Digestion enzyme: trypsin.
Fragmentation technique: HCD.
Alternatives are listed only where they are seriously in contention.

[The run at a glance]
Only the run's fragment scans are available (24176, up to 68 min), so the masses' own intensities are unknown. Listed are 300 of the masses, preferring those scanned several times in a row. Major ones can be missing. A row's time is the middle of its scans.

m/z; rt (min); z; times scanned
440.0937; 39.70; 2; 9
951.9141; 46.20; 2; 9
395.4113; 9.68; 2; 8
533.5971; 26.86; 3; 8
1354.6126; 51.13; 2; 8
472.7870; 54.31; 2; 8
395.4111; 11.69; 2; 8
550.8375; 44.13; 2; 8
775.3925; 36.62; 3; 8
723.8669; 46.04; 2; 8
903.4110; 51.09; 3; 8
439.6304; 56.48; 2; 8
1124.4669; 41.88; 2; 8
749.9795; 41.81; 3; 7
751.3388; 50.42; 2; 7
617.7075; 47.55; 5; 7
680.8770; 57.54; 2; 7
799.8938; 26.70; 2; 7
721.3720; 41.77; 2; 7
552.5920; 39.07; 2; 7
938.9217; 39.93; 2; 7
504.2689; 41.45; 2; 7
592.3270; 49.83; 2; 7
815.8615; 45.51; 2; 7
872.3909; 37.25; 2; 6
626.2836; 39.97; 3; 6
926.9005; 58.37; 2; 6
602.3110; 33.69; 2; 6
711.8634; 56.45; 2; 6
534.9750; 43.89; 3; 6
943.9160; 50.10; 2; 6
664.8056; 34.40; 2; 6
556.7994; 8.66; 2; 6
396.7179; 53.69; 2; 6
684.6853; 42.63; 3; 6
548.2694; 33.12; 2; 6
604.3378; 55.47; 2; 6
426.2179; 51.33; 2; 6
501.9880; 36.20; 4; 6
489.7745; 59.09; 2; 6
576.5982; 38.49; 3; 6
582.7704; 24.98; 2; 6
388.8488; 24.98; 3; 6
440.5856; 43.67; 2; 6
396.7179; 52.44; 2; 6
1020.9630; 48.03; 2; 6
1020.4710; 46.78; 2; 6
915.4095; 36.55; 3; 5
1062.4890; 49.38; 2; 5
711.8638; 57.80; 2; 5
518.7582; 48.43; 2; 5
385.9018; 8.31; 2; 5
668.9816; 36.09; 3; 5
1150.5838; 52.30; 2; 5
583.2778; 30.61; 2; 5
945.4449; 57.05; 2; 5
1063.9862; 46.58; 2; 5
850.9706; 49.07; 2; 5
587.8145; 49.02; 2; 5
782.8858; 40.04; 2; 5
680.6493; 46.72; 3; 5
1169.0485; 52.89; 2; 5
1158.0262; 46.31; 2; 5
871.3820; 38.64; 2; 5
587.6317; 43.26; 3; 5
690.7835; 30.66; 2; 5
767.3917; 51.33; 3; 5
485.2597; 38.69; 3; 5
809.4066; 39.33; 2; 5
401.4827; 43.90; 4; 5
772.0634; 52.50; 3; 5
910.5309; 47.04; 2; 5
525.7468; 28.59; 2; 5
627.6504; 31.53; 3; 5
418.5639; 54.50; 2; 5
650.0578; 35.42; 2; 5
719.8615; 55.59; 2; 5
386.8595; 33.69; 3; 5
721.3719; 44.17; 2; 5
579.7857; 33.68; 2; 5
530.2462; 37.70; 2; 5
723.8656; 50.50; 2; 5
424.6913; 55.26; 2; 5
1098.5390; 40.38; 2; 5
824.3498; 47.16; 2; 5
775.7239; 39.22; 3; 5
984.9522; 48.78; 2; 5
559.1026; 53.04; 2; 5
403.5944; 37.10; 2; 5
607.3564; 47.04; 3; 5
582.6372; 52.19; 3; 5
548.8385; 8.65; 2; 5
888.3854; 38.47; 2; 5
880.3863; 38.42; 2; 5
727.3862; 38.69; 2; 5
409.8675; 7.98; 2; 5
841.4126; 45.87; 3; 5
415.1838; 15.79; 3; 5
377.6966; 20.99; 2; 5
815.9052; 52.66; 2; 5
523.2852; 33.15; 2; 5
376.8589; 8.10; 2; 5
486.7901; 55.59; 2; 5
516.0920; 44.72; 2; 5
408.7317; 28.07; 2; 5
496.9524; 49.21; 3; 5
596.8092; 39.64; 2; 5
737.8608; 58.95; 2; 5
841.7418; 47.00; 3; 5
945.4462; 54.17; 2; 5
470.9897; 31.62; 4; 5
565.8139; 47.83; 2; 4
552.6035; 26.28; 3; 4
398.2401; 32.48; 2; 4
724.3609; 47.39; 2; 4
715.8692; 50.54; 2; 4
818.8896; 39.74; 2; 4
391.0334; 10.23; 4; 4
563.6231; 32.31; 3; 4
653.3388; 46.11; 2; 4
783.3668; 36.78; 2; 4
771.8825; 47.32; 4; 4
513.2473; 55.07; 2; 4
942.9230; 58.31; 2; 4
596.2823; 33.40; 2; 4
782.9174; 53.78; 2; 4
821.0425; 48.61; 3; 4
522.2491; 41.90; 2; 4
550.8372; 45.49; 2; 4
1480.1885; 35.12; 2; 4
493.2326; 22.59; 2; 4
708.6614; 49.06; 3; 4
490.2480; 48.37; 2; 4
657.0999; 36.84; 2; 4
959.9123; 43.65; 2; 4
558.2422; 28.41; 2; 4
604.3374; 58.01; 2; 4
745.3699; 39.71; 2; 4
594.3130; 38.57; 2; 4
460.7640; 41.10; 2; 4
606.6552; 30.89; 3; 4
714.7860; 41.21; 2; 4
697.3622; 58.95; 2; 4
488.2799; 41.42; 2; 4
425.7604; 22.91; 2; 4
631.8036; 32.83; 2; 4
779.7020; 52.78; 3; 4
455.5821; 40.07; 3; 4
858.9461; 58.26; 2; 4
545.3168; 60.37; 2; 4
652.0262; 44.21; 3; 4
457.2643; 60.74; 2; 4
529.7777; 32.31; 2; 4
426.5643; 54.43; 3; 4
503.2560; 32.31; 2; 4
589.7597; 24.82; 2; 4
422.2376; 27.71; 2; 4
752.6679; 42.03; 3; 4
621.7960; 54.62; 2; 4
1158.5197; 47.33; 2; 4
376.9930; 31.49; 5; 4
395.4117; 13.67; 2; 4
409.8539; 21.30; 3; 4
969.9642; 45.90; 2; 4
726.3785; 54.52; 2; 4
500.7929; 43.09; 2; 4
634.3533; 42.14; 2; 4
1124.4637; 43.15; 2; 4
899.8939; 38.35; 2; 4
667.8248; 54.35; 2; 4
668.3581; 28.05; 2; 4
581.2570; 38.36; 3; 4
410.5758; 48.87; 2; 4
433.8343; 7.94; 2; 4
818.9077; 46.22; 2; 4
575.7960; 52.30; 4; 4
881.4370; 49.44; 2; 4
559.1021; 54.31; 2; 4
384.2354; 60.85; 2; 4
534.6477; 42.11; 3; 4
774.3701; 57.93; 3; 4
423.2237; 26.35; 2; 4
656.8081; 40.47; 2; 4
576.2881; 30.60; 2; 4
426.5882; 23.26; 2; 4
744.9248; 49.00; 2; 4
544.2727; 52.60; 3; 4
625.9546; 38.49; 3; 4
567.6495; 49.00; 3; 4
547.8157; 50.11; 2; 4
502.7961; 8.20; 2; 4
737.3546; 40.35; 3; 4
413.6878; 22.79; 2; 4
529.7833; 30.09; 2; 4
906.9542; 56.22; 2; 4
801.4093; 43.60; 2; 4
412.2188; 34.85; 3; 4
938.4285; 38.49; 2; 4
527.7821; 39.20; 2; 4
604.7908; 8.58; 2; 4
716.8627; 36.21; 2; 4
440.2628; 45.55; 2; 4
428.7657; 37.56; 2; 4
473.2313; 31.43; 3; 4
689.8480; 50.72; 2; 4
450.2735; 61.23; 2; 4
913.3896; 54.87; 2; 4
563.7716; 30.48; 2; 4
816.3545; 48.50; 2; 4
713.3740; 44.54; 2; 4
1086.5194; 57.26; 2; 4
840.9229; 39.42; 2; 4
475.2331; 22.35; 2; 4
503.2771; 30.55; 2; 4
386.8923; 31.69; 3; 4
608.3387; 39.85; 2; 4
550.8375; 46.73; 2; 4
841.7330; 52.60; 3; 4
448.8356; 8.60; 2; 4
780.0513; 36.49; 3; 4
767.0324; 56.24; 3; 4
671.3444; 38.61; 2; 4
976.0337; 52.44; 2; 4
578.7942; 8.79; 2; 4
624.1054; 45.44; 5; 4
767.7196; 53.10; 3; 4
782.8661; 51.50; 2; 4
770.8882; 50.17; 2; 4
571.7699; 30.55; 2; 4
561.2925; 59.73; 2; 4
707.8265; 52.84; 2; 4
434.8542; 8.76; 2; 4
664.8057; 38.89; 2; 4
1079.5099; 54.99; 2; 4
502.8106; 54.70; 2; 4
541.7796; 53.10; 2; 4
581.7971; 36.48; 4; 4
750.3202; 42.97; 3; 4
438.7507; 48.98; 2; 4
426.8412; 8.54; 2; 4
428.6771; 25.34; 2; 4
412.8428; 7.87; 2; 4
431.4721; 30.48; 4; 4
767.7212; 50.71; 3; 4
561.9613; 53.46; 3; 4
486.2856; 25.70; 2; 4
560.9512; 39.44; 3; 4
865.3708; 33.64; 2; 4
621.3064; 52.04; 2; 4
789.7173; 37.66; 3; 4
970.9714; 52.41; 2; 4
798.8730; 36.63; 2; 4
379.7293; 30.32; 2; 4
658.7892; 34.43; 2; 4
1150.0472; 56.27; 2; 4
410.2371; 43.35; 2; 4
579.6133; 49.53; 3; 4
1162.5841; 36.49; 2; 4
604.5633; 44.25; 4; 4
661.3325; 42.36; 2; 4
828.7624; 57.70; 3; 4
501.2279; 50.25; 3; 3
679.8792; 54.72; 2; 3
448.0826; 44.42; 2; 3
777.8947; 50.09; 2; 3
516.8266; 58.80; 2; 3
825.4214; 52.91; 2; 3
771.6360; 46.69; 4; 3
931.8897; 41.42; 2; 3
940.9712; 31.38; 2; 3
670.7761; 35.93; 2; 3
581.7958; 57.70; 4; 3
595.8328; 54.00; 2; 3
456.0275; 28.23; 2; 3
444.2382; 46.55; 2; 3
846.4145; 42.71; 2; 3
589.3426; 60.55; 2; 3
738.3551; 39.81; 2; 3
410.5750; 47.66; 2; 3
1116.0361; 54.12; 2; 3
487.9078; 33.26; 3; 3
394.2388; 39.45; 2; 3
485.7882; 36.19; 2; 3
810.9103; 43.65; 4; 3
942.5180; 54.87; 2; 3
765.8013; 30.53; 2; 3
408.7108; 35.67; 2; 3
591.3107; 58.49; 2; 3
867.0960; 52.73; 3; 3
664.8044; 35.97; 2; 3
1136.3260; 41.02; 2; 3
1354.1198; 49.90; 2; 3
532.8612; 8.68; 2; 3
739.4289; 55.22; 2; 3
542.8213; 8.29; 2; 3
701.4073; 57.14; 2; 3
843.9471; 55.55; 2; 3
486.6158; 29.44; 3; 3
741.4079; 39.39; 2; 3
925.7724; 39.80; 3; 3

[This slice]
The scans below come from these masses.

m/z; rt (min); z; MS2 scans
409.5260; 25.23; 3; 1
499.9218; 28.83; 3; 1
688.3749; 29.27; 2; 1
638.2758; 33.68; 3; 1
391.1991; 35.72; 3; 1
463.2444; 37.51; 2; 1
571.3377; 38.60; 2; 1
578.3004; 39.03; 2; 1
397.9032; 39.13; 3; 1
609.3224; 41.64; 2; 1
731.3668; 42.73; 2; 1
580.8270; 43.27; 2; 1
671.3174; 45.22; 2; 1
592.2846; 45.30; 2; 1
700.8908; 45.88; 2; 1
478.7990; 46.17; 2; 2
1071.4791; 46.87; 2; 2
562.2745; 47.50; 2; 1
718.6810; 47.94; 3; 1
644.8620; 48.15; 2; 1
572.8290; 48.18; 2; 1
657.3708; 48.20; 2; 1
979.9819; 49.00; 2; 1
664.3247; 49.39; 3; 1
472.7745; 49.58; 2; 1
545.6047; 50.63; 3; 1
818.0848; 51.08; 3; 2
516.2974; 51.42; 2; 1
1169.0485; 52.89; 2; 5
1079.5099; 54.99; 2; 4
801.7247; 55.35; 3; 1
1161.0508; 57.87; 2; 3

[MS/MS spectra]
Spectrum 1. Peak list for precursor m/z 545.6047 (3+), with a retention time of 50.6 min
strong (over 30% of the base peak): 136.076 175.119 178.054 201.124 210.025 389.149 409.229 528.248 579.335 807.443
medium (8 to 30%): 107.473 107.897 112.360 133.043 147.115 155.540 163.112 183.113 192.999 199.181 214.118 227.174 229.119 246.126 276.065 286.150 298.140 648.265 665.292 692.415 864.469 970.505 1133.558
Peak labels: 175.119 -> y_1 +R | 409.229 -> y_3 +PH | 579.335 -> y_5 +GL | 692.415 -> y_6 +L | 807.443 -> y_7 +D | 970.505 -> y_8 +Y | 1133.558 -> y_9 +Y | 229.119 -> b_2 +LD | 389.149 -> b_3 +C(cam) | 665.292 -> b_5 +LY | 201.124 -> a_2 | 276.065 -> internal-DC(cam) | 133.043 -> immonium C(cam) | 136.076 -> immonium Y
Possible peptides: {"LDC(cam)LYYDLGLPHR": "99%"}

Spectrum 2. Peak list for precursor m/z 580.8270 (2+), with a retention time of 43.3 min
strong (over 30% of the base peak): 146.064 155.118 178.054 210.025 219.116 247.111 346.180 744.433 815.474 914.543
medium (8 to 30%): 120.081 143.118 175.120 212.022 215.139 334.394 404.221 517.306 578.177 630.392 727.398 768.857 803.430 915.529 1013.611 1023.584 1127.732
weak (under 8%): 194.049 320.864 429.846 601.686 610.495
Peak labels: 175.120 -> y_1 +R | 404.221 -> y_3 +QT | 517.306 -> y_4 +L | 630.392 -> y_5 +L | 744.433 -> y_6 +N | 815.474 -> y_7 +A | 914.543 -> y_8 +V | 1013.611 -> y_9 +V | 247.111 -> b_2 +M(ox)V | 346.180 -> b_3 +V | 219.116 -> a_2
Possible peptides: {"M(ox)VVANLLQTR": "99%"}

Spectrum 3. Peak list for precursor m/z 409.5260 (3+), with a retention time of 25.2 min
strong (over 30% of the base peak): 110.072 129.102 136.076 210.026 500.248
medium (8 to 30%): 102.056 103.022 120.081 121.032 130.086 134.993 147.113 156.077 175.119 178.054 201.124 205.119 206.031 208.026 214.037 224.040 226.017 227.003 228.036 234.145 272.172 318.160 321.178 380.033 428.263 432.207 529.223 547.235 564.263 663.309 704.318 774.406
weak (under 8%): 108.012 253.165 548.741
Peak labels: 147.113 -> y_1 +K | 234.145 -> y_2 +S | 321.178 -> y_3 +S | 564.263 -> y_5 +NE | 500.248 -> b_4 | 663.309 -> b_5 +Y | 129.102 -> y_1-H2O | 130.086 -> y_1-NH3 | 432.207 -> y_4-H2O | 547.235 -> y_5-NH3 | 253.165 -> b_2-NH3 | 102.056 -> immonium E | 136.076 -> immonium Y
Possible peptides: {"LRDDYNESSK": "99%"}

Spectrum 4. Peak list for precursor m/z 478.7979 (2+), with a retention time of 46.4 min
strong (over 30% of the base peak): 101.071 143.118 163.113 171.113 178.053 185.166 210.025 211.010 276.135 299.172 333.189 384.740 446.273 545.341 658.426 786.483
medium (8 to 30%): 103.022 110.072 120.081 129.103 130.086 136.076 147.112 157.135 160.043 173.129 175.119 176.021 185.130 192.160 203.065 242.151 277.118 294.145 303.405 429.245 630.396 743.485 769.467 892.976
Peak labels: 175.119 -> y_1 +R | 333.189 -> y_3 +GT | 446.273 -> y_4 +L | 545.341 -> y_5 +V | 658.426 -> y_6 +L | 786.483 -> y_7 +Q | 171.113 -> b_2 +GL | 299.172 -> b_3 +Q | 429.245 -> y_4-NH3 | 384.740 -> y_7-H2O^2 | 143.118 -> a_2 | 242.151 -> internal-LQ | 101.071 -> immonium Q
Possible peptides: {"GLQLVLGTR": "99%"}

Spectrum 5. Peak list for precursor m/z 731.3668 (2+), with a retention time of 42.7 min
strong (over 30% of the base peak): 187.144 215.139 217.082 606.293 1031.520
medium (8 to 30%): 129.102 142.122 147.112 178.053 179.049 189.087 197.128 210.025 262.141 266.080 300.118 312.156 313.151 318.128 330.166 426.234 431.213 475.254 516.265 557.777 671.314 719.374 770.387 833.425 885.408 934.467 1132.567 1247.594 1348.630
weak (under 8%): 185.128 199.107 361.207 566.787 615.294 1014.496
Peak labels: 147.112 -> y_1 +K | 262.141 -> y_2 +D | 361.207 -> y_3 +V | 475.254 -> y_4 +N | 606.293 -> y_5 +M | 719.374 -> y_6 +I | 833.425 -> y_7 +N | 934.467 -> y_8 +T | 1031.520 -> y_9 +P | 516.265 -> y_9^2 | 1132.567 -> y_10 +T | 566.787 -> y_10^2 | 1247.594 -> y_11 +D | 1348.630 -> y_12 +T | 215.139 -> b_2 +IT | 330.166 -> b_3 +D | 431.213 -> b_4 +T | 129.102 -> y_1-H2O | 1014.496 -> y_9-NH3 | 557.777 -> y_10-H2O^2 | 615.294 -> y_11-H2O^2 | 197.128 -> b_2-H2O | 312.156 -> b_3-H2O | 187.144 -> a_2 | 189.087 -> internal-TD-CO | 199.107 -> internal-TP | 217.082 -> internal-TD | 300.118 -> internal-TDT-H2O | 313.151 -> internal-PTN | 318.128 -> internal-TDT | 426.234 -> internal-PTNI | 671.314 -> internal-PTNIMN
Possible peptides: {"ITDTPTNIMNVDK": "99%"}

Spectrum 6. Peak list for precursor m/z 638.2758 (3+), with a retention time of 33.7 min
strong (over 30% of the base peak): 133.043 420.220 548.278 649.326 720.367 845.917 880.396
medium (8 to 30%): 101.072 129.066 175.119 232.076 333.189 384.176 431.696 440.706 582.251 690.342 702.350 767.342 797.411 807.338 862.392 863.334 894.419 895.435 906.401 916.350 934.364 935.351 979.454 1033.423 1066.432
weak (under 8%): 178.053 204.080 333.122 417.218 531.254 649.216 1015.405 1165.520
Peak labels: 175.119 -> y_1 +R | 333.189 -> y_3 +GT | 420.220 -> y_4 +S | 548.278 -> y_5 +Q | 649.326 -> y_6 +T | 720.367 -> y_7 +A | 880.396 -> y_8 +C(cam) | 440.706 -> y_8^2 | 979.454 -> y_9 +V | 1165.520 -> y_11 +DA | 129.066 -> b_2 +GA | 649.216 -> b_7 | 863.334 -> b_9 +VD | 934.364 -> b_10 +A | 1033.423 -> b_11 +V | 531.254 -> y_5-NH3 | 702.350 -> y_7-H2O | 862.392 -> y_8-H2O | 431.696 -> y_8-H2O^2 | 916.350 -> b_10-H2O | 1015.405 -> b_11-H2O | 101.072 -> a_2 | 204.080 -> internal-C(cam)A-CO | 232.076 -> internal-C(cam)A | 333.122 -> internal-C(cam)AT | 133.043 -> immonium C(cam)
Possible peptides: {"GASGSC(cam)EVDAVC(cam)ATQSGTR": "99%"}

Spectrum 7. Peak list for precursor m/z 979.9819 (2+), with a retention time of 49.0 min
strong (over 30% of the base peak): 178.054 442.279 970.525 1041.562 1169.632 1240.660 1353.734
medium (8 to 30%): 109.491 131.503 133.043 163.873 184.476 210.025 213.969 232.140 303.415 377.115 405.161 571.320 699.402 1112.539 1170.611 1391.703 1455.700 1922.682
Peak labels: 232.140 -> y_2 +GR | 442.279 -> y_4 +PI | 571.320 -> y_5 +E | 970.525 -> y_9 | 1041.562 -> y_10 +A | 1169.632 -> y_11 +Q | 1240.660 -> y_12 +A | 1353.734 -> y_13 +L | 133.043 -> immonium C(cam)
Possible peptides: {"AAC(cam)DTSLAQATANLEPIGR": "90%"}

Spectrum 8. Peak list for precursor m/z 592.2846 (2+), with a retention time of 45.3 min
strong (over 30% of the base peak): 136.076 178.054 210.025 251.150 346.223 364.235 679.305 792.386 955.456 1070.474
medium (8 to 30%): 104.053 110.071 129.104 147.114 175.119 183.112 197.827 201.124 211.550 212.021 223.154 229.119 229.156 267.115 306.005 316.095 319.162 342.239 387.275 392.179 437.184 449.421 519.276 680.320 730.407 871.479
Peak labels: 147.114 -> y_1 +K | 319.162 -> y_3 +GD | 519.276 -> y_5 +SI | 679.305 -> y_6 +C(cam) | 792.386 -> y_7 +L | 955.456 -> y_8 +Y | 1070.474 -> y_9 +D | 229.119 -> b_2 +LD | 392.179 -> b_3 +Y | 129.104 -> y_1-H2O | 201.124 -> a_2 | 437.184 -> internal-YLC(cam) | 136.076 -> immonium Y
Possible peptides: {"LDYLC(cam)SIGDK": "99%"}

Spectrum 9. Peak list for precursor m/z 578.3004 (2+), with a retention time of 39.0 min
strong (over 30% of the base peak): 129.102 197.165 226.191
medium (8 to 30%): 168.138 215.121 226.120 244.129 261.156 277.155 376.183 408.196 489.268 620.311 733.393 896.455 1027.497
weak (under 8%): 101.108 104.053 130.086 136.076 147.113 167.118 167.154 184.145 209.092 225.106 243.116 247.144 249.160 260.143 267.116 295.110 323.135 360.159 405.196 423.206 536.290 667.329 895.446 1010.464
Peak labels: 147.113 -> y_1 +K | 261.156 -> y_2 +N | 376.183 -> y_3 +D | 489.268 -> y_4 +L | 620.311 -> y_5 +M | 733.393 -> y_6 +L | 896.455 -> y_7 +Y | 1027.497 -> y_8 +M | 260.143 -> b_2 +KM | 423.206 -> b_3 +Y | 536.290 -> b_4 +L | 667.329 -> b_5 +M | 895.446 -> b_7 +LD | 129.102 -> y_1-H2O | 130.086 -> y_1-NH3 | 244.129 -> y_2-NH3 | 1010.464 -> y_8-NH3 | 243.116 -> b_2-NH3 | 405.196 -> b_3-H2O | 101.108 -> a_1 | 360.159 -> internal-MLD | 408.196 -> internal-MYL | 104.053 -> immonium M | 136.076 -> immonium Y
Possible peptides: {"KMYLMLDNK": "99%"}

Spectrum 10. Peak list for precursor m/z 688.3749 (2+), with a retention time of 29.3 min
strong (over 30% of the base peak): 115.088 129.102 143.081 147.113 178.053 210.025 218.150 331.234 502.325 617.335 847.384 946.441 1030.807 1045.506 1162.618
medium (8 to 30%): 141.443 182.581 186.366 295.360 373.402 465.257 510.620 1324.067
Peak labels: 147.113 -> y_1 +K | 218.150 -> y_2 +A | 331.234 -> y_3 +L | 1162.618 -> y_11 | 617.335 -> y_12^2 +A | 143.081 -> b_2 +AA | 847.384 -> b_9 | 946.441 -> b_10 +V | 1045.506 -> b_11 +V | 129.102 -> y_1-H2O | 115.088 -> a_2
Possible peptides: {"AAASSSEKDVVLAK": "99%"}

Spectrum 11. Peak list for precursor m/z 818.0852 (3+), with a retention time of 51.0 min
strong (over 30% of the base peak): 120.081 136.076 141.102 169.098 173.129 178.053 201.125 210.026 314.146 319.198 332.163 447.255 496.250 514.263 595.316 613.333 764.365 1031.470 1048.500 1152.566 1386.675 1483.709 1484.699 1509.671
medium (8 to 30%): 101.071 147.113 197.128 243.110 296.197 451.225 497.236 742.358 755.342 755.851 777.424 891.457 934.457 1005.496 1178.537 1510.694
Peak labels: 147.113 -> y_1 +K | 319.198 -> y_3 +AT | 447.255 -> y_4 +Q | 934.457 -> y_8 | 1048.500 -> y_9 +N | 201.125 -> b_2 +TV | 514.263 -> b_5 +QNA | 613.333 -> b_6 +V | 1031.470 -> y_9-NH3 | 1178.537 -> y_10-NH3 | 755.342 -> y_13-NH3^2 | 496.250 -> b_5-H2O | 497.236 -> b_5-NH3 | 595.316 -> b_6-H2O | 173.129 -> a_2 | 141.102 -> internal-PA-CO | 169.098 -> internal-PA | 197.128 -> internal-VP | 243.110 -> internal-QN | 314.146 -> internal-QNA | 332.163 -> internal-PAY | 101.071 -> immonium Q | 120.081 -> immonium F | 136.076 -> immonium Y
Possible peptides: {"TVQNAVITVPAYFNDSQR(cit)QATK": "90%"}

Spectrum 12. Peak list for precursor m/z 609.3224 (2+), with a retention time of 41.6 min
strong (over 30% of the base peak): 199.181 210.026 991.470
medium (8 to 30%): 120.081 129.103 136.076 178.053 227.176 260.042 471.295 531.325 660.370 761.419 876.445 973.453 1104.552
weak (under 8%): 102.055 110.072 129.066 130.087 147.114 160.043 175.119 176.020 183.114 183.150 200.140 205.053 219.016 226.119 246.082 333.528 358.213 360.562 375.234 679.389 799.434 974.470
Peak labels: 175.119 -> y_1 +R | 375.234 -> y_3 +LS | 531.325 -> y_5 +GV | 660.370 -> y_6 +E | 761.419 -> y_7 +T | 876.445 -> y_8 +D | 991.470 -> y_9 +D | 1104.552 -> y_10 +I | 227.176 -> b_2 +II | 358.213 -> y_3-NH3 | 973.453 -> y_9-H2O | 199.181 -> a_2 | 102.055 -> immonium E
Possible peptides: {"IIDDTEGVLSR": "99%"}

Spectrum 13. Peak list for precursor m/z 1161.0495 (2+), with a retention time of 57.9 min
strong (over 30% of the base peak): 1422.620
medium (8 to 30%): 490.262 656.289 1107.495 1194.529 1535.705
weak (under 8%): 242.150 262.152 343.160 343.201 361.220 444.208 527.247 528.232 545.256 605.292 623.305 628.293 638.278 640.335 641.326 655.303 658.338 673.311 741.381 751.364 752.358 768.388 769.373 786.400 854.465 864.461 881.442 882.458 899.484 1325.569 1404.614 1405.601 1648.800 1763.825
Peak labels: 262.152 -> y_2 +SR | 361.220 -> y_3 +V | 490.262 -> y_4 +E | 605.292 -> y_5 +D | 752.358 -> y_6 +F | 1107.495 -> y_9 +PEE | 1194.529 -> y_10 +S | 1325.569 -> y_11 +M | 1422.620 -> y_12 +P | 1535.705 -> y_13 +L | 1648.800 -> y_14 +L | 242.150 -> b_2 +LQ | 343.201 -> b_3 +T | 673.311 -> b_6 +TDN | 786.400 -> b_7 +L | 899.484 -> b_8 +L | 1404.614 -> y_12-H2O | 1405.601 -> y_12-NH3 | 655.303 -> b_6-H2O | 656.289 -> b_6-NH3 | 768.388 -> b_7-H2O | 769.373 -> b_7-NH3 | 882.458 -> b_8-NH3 | 343.160 -> internal-DNL | 444.208 -> internal-TDNL
Possible peptides: {"LQTTDNLLPMSPEEFDEVSR": "99%"}

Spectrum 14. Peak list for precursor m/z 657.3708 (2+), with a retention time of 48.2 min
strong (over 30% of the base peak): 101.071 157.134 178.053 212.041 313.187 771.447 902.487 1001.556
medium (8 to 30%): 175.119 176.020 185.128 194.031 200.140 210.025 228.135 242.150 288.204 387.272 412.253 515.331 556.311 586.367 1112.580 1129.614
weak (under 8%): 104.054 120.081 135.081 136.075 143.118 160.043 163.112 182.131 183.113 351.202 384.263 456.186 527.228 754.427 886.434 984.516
Peak labels: 175.119 -> y_1 +R | 288.204 -> y_2 +L | 387.272 -> y_3 +V | 515.331 -> y_4 +Q | 586.367 -> y_5 +A | 771.447 -> y_7 +NA | 902.487 -> y_8 +M | 1001.556 -> y_9 +V | 1129.614 -> y_10 +Q | 185.128 -> b_2 +AL | 313.187 -> b_3 +Q | 412.253 -> b_4 +V | 754.427 -> y_7-NH3 | 1112.580 -> y_10-NH3 | 157.134 -> a_2 | 384.263 -> a_4 | 200.140 -> internal-QV-CO | 228.135 -> internal-QV | 242.150 -> internal-LQ | 101.071 -> immonium Q | 104.054 -> immonium M
Possible peptides: {"ALQVMNAAQVLR": "99%"}

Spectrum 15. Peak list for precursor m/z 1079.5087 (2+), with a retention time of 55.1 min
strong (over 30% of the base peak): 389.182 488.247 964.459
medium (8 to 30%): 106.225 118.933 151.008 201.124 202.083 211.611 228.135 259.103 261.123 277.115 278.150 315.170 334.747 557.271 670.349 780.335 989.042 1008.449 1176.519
Peak labels: no assignments
Possible peptides: not identified

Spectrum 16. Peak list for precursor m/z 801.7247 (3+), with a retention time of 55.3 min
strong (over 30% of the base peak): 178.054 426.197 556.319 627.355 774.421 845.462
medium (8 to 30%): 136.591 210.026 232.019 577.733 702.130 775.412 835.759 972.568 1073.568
Peak labels: 556.319 -> y_5 | 627.355 -> y_6 +A | 774.421 -> y_7 +F | 845.462 -> y_8 +A | 1073.568 -> y_10 +DI | 426.197 -> internal-PVND
Possible peptides: {"TDC(cam)LSSVQEPVNDIAFAPNLGR": "40%", "TDC(cam)LSSVQEPVNDLAFAPNLGR": "20%"}
These differ only by I and L, which have the same mass.

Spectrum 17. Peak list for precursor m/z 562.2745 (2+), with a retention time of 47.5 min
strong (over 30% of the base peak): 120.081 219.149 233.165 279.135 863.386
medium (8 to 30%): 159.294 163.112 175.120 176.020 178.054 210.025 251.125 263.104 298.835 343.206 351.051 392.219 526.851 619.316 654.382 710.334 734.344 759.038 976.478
Peak labels: 175.120 -> y_1 +R | 343.206 -> y_3 +PA | 619.316 -> y_5 +FE | 734.344 -> y_6 +D | 863.386 -> y_7 +E | 976.478 -> y_8 +L | 233.165 -> a_2 | 120.081 -> immonium F
Possible peptides: {"FLEDFEPAR": "99%"}

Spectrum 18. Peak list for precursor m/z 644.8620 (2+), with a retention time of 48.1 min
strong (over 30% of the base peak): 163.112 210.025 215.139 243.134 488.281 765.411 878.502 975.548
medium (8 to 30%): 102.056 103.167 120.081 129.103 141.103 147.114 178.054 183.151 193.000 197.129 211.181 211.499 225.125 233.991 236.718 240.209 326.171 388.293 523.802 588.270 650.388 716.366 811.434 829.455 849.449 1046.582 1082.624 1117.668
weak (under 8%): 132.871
Peak labels: 147.114 -> y_1 +K | 388.293 -> y_3 +KL | 650.388 -> y_5 +FD | 765.411 -> y_6 +D | 878.502 -> y_7 +L | 975.548 -> y_8 +P | 488.281 -> y_8^2 | 1046.582 -> y_9 +A | 523.802 -> y_9^2 | 243.134 -> b_2 +EL | 129.103 -> y_1-H2O | 225.125 -> b_2-H2O | 102.056 -> a_1 | 215.139 -> a_2 | 326.171 -> internal-PLD | 588.270 -> internal-PLDFD | 716.366 -> internal-PLDFDK | 120.081 -> immonium F
Possible peptides: {"ELAPLDFDKLK": "99%"}

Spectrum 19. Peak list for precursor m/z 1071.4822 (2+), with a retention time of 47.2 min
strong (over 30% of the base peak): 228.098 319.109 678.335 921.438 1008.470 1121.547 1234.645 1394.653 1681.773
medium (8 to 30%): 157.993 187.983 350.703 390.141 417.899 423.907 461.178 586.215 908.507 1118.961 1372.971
Peak labels: no assignments
Possible peptides: unassigned

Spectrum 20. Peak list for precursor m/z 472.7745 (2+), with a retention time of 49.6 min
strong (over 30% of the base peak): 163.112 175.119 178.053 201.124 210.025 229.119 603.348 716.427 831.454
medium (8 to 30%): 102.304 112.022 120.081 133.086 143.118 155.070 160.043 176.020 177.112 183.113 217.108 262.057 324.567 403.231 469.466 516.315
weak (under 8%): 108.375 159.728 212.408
Peak labels: 175.119 -> y_1 +R | 403.231 -> y_3 +ID | 516.315 -> y_4 +I | 603.348 -> y_5 +S | 716.427 -> y_6 +I | 831.454 -> y_7 +D | 229.119 -> b_2 +LD | 201.124 -> a_2
Possible peptides: {"LDISIIDR": "99%"}

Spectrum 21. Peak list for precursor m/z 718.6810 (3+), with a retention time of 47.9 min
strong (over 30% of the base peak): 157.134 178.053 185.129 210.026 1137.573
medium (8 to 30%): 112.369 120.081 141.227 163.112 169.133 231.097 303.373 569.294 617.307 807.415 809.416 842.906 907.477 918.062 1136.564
Peak labels: no assignments
Possible peptides: not identified

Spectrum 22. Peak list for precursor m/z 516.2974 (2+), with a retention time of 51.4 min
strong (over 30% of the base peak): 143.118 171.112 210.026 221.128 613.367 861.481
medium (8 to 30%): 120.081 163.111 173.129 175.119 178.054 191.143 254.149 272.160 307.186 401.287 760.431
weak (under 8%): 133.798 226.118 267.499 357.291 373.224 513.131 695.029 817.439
Peak labels: 175.119 -> y_1 +R | 401.287 -> y_3 +II | 613.367 -> y_5 +PD | 307.186 -> y_5^2 | 760.431 -> y_6 +F | 861.481 -> y_7 +T | 171.112 -> b_2 +AV | 272.160 -> b_3 +T | 254.149 -> b_3-H2O | 143.118 -> a_2 | 120.081 -> immonium F
Possible peptides: {"AVTFPDIIR": "99%"}

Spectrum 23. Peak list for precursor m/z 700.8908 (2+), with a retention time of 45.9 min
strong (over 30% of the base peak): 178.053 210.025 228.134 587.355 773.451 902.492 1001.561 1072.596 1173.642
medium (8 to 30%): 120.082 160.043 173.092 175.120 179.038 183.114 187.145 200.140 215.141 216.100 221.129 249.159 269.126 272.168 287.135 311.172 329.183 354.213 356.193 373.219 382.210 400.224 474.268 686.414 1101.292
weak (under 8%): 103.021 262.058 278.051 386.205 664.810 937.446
Peak labels: 175.120 -> y_1 +R | 272.168 -> y_2 +P | 373.219 -> y_3 +T | 474.268 -> y_4 +T | 587.355 -> y_5 +L | 686.414 -> y_6 +V | 773.451 -> y_7 +S | 902.492 -> y_8 +E | 1001.561 -> y_9 +V | 1072.596 -> y_10 +A | 1173.642 -> y_11 +T | 228.134 -> b_2 +LN | 329.183 -> b_3 +T | 400.224 -> b_4 +A | 356.193 -> y_3-NH3 | 311.172 -> b_3-H2O | 382.210 -> b_4-H2O | 200.140 -> a_2 | 173.092 -> internal-TA | 187.145 -> internal-LT-CO | 215.141 -> internal-LT | 216.100 -> internal-NT | 269.126 -> internal-NTA-H2O | 287.135 -> internal-NTA | 386.205 -> internal-NTAV
Possible peptides: {"LNTAVESVLTTPR": "99%"}

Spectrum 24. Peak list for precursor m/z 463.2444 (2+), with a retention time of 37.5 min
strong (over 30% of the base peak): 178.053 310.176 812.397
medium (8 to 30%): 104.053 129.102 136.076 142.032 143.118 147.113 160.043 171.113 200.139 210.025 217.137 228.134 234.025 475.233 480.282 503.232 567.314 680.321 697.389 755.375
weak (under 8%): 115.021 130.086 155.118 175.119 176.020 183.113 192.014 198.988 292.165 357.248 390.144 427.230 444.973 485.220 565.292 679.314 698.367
Peak labels: 147.113 -> y_1 +K | 310.176 -> y_2 +Y | 480.282 -> y_4 +GI | 567.314 -> y_5 +S | 755.375 -> y_7 +GM | 812.397 -> y_8 +G | 171.113 -> b_2 +IG | 228.134 -> b_3 +G | 503.232 -> b_6 +MSG | 129.102 -> y_1-H2O | 130.086 -> y_1-NH3 | 292.165 -> y_2-H2O | 485.220 -> b_6-H2O | 143.118 -> a_2 | 200.139 -> a_3 | 475.233 -> a_6 | 104.053 -> immonium M | 136.076 -> immonium Y
Possible peptides: {"IGGMSGIYK": "99%"}

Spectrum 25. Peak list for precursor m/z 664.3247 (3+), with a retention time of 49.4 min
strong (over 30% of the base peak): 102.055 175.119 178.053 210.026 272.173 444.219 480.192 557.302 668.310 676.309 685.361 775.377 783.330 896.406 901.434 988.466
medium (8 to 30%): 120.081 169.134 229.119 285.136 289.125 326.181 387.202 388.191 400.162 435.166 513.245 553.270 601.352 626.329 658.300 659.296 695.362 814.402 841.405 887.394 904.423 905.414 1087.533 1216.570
Peak labels: 175.119 -> y_1 +R | 444.219 -> y_4 +GPD | 557.302 -> y_5 +I | 685.361 -> y_6 +Q | 814.402 -> y_7 +E | 901.434 -> y_8 +S | 988.466 -> y_9 +S | 1087.533 -> y_10 +V | 1216.570 -> y_11 +E | 480.192 -> b_4 | 676.309 -> b_6 +PV | 775.377 -> b_7 +V | 904.423 -> b_8 +E | 513.245 -> b_5-CH4SO | 658.300 -> b_6-H2O | 887.394 -> b_8-NH3 | 229.119 -> internal-VE | 102.055 -> immonium E | 120.081 -> immonium F
Possible peptides: {"QM(ox)GFPVVEVSSEQIGPDR": "99%"}

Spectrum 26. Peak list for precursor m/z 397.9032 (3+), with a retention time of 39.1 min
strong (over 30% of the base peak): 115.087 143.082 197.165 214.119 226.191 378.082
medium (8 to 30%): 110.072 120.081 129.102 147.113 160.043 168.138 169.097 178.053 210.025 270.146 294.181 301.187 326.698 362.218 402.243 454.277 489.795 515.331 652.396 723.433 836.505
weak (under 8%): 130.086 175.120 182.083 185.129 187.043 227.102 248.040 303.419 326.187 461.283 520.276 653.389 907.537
Peak labels: 175.120 -> y_1 +R | 402.243 -> y_3 +VQ | 515.331 -> y_4 +L | 652.396 -> y_5 +H | 326.698 -> y_5^2 | 723.433 -> y_6 +A | 362.218 -> y_6^2 | 836.505 -> y_7 +L | 907.537 -> y_8 +A | 454.277 -> y_8^2 | 489.795 -> y_9^2 +A | 143.082 -> b_2 +AA | 214.119 -> b_3 +A | 115.087 -> a_2 | 185.129 -> internal-AL | 110.072 -> immonium H
Possible peptides: {"AAAAALAHLVQR": "99%"}

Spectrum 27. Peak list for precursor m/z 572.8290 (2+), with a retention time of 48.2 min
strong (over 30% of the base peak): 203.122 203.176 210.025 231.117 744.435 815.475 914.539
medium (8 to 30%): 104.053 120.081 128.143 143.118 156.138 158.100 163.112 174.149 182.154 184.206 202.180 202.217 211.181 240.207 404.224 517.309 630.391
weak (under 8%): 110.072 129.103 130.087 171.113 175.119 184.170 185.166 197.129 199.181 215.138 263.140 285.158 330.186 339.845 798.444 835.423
Compared with scan 2, this peptide measures about 16.00 Da lighter. Recurring here: that scan's y_1, y_3, y_4, y_5, y_6, y_7 and y_8. Moved by the same mass: that scan's b_2 to 231.117, b_3 to 330.186.
Peak labels: 175.119 -> y_1 +R | 404.224 -> y_3 +QT | 517.309 -> y_4 +L | 630.391 -> y_5 +L | 744.435 -> y_6 +N | 815.475 -> y_7 +A | 914.539 -> y_8 +V | 231.117 -> b_2 +MV | 330.186 -> b_3 +V | 798.444 -> y_7-NH3 | 203.122 -> a_2 | 143.118 -> internal-VA-CO | 171.113 -> internal-VA | 285.158 -> internal-VAN | 104.053 -> immonium M
Possible peptides: {"MVVANLLQTR": "99%"}

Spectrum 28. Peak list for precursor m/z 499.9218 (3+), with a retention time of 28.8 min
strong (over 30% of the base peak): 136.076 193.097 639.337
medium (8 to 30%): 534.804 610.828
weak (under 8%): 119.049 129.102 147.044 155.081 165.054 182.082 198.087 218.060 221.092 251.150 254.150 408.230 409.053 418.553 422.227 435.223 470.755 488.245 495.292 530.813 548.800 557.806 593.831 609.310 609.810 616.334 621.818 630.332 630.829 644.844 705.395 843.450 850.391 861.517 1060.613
Peak labels: no assignments
Possible peptides: not identified

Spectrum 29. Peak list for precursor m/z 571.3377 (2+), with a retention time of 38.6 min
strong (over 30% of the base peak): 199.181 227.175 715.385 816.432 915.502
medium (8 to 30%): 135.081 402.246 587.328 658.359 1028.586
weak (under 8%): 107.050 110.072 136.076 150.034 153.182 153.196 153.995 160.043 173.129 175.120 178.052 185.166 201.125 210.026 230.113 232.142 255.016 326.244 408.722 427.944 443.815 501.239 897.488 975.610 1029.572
Peak labels: 175.120 -> y_1 +R | 232.142 -> y_2 +G | 402.246 -> y_4 +GI | 587.328 -> y_6 +GQ | 658.359 -> y_7 +A | 715.385 -> y_8 +G | 816.432 -> y_9 +T | 408.722 -> y_9^2 | 915.502 -> y_10 +V | 1028.586 -> y_11 +L | 227.175 -> b_2 +IL | 326.244 -> b_3 +V | 897.488 -> y_10-H2O | 199.181 -> a_2 | 173.129 -> internal-VT-CO | 201.125 -> internal-VT | 230.113 -> internal-TGA
Possible peptides: {"ILVTGAGQGIGR": "99%"}

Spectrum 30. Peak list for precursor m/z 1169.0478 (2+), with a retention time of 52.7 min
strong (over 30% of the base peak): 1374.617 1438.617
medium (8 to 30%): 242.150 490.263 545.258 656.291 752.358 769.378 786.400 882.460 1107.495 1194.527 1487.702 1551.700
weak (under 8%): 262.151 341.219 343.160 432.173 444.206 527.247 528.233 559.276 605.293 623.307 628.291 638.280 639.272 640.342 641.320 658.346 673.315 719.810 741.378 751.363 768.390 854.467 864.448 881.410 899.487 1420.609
Against scan 13, this peptide measures about 16.00 Da heavier. Shared peaks include scan 13's b_7, b_8, y_2, y_4, y_5, y_6, y_9 and y_10. Moved by the same mass: scan 13's y_12 to 1438.617, y_13 to 1551.700.
Peak labels: 262.151 -> y_2 +SR | 490.263 -> y_4 +EV | 605.293 -> y_5 +D | 752.358 -> y_6 +F | 1107.495 -> y_9 +PEE | 1194.527 -> y_10 +S | 1438.617 -> y_12 +PM(ox) | 719.810 -> y_12^2 | 1551.700 -> y_13 +L | 242.150 -> b_2 +LQ | 559.276 -> b_5 +TTD | 673.315 -> b_6 +N | 786.400 -> b_7 +L | 899.487 -> b_8 +L | 1374.617 -> y_12-CH4SO | 1420.609 -> y_12-H2O | 1487.702 -> y_13-CH4SO | 656.291 -> b_6-NH3 | 768.390 -> b_7-H2O | 769.378 -> b_7-NH3 | 882.460 -> b_8-NH3 | 341.219 -> internal-NLL | 343.160 -> internal-DNL | 432.173 -> internal-TTDN | 444.206 -> internal-TDNL
Possible peptides: {"LQTTDNLLPM(ox)SPEEFDEVSR": "99%"}

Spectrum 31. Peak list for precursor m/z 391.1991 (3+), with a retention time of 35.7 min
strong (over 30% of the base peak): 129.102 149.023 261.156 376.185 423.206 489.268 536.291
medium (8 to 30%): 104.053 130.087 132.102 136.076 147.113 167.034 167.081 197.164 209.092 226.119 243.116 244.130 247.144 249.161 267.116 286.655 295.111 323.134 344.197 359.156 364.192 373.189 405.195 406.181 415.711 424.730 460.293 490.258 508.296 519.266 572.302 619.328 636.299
Relative to scan 9, the neutral mass is about 15.99 Da heavier. The peaks in common include scan 9's b_3, b_4, y_1, y_2, y_3 and y_4. Moved by the same mass: scan 9's y_5 to 636.299.
Peak labels: 147.113 -> y_1 +K | 261.156 -> y_2 +N | 376.185 -> y_3 +D | 489.268 -> y_4 +L | 636.299 -> y_5 +M(ox) | 423.206 -> b_3 +KMY | 536.291 -> b_4 +L | 129.102 -> y_1-H2O | 130.087 -> y_1-NH3 | 244.130 -> y_2-NH3 | 359.156 -> y_3-NH3 | 572.302 -> y_5-CH4SO | 243.116 -> b_2-NH3 | 405.195 -> b_3-H2O | 406.181 -> b_3-NH3 | 519.266 -> b_4-NH3 | 619.328 -> b_5-CH4SO | 508.296 -> a_4 | 267.116 -> internal-MY-CO | 295.111 -> internal-MY | 104.053 -> immonium M | 136.076 -> immonium Y
Possible peptides: {"KMYLM(ox)LDNK": "99%"}

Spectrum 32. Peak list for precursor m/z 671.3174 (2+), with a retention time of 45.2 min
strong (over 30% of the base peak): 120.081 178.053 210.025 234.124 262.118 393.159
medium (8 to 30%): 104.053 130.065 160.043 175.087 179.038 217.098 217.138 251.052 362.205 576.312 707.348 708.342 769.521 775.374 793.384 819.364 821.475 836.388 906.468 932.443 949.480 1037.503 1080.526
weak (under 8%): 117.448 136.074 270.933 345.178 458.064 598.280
Peak labels: 362.205 -> y_3 +NTK | 576.312 -> y_5 +GR(cit) | 707.348 -> y_6 +M | 836.388 -> y_7 +E | 949.480 -> y_8 +I | 1080.526 -> y_9 +M | 262.118 -> b_2 +NF | 393.159 -> b_3 +M | 345.178 -> y_3-NH3 | 819.364 -> y_7-NH3 | 932.443 -> y_8-NH3 | 234.124 -> a_2 | 104.053 -> immonium M | 120.081 -> immonium F
Possible peptides: {"NFMIEMGR(cit)NTK": "90%"}

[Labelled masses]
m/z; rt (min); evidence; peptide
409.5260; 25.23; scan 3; LRDDYNESSK
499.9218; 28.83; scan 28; unknown
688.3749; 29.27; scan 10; AAASSSEKDVVLAK
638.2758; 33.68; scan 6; GASGSC(cam)EVDAVC(cam)ATQSGTR
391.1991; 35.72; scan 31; KMYLM(ox)LDNK
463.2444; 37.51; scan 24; IGGMSGIYK
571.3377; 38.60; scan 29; ILVTGAGQGIGR
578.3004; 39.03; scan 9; KMYLMLDNK
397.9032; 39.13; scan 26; AAAAALAHLVQR
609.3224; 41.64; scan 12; IIDDTEGVLSR
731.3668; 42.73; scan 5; ITDTPTNIMNVDK
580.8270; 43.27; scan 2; M(ox)VVANLLQTR
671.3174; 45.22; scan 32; NFMIEMGR(cit)NTK
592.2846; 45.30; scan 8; LDYLC(cam)SIGDK
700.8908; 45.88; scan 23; LNTAVESVLTTPR
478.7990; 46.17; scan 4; GLQLVLGTR
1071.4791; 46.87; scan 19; unknown
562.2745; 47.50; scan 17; FLEDFEPAR
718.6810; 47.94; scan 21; unknown
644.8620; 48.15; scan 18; ELAPLDFDKLK
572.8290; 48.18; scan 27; MVVANLLQTR
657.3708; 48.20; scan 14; ALQVMNAAQVLR
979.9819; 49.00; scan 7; AAC(cam)DTSLAQATANLEPIGR
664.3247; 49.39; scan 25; QM(ox)GFPVVEVSSEQIGPDR
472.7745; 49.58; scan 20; LDISIIDR
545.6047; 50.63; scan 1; LDC(cam)LYYDLGLPHR
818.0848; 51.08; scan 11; TVQNAVITVPAYFNDSQR(cit)QATK
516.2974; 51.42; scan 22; AVTFPDIIR
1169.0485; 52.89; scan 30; LQTTDNLLPM(ox)SPEEFDEVSR
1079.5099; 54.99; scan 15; unknown
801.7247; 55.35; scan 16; TDC(cam)LSSVQEPVNDIAFAPNLGR (only a guess)
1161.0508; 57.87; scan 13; LQTTDNLLPMSPEEFDEVSR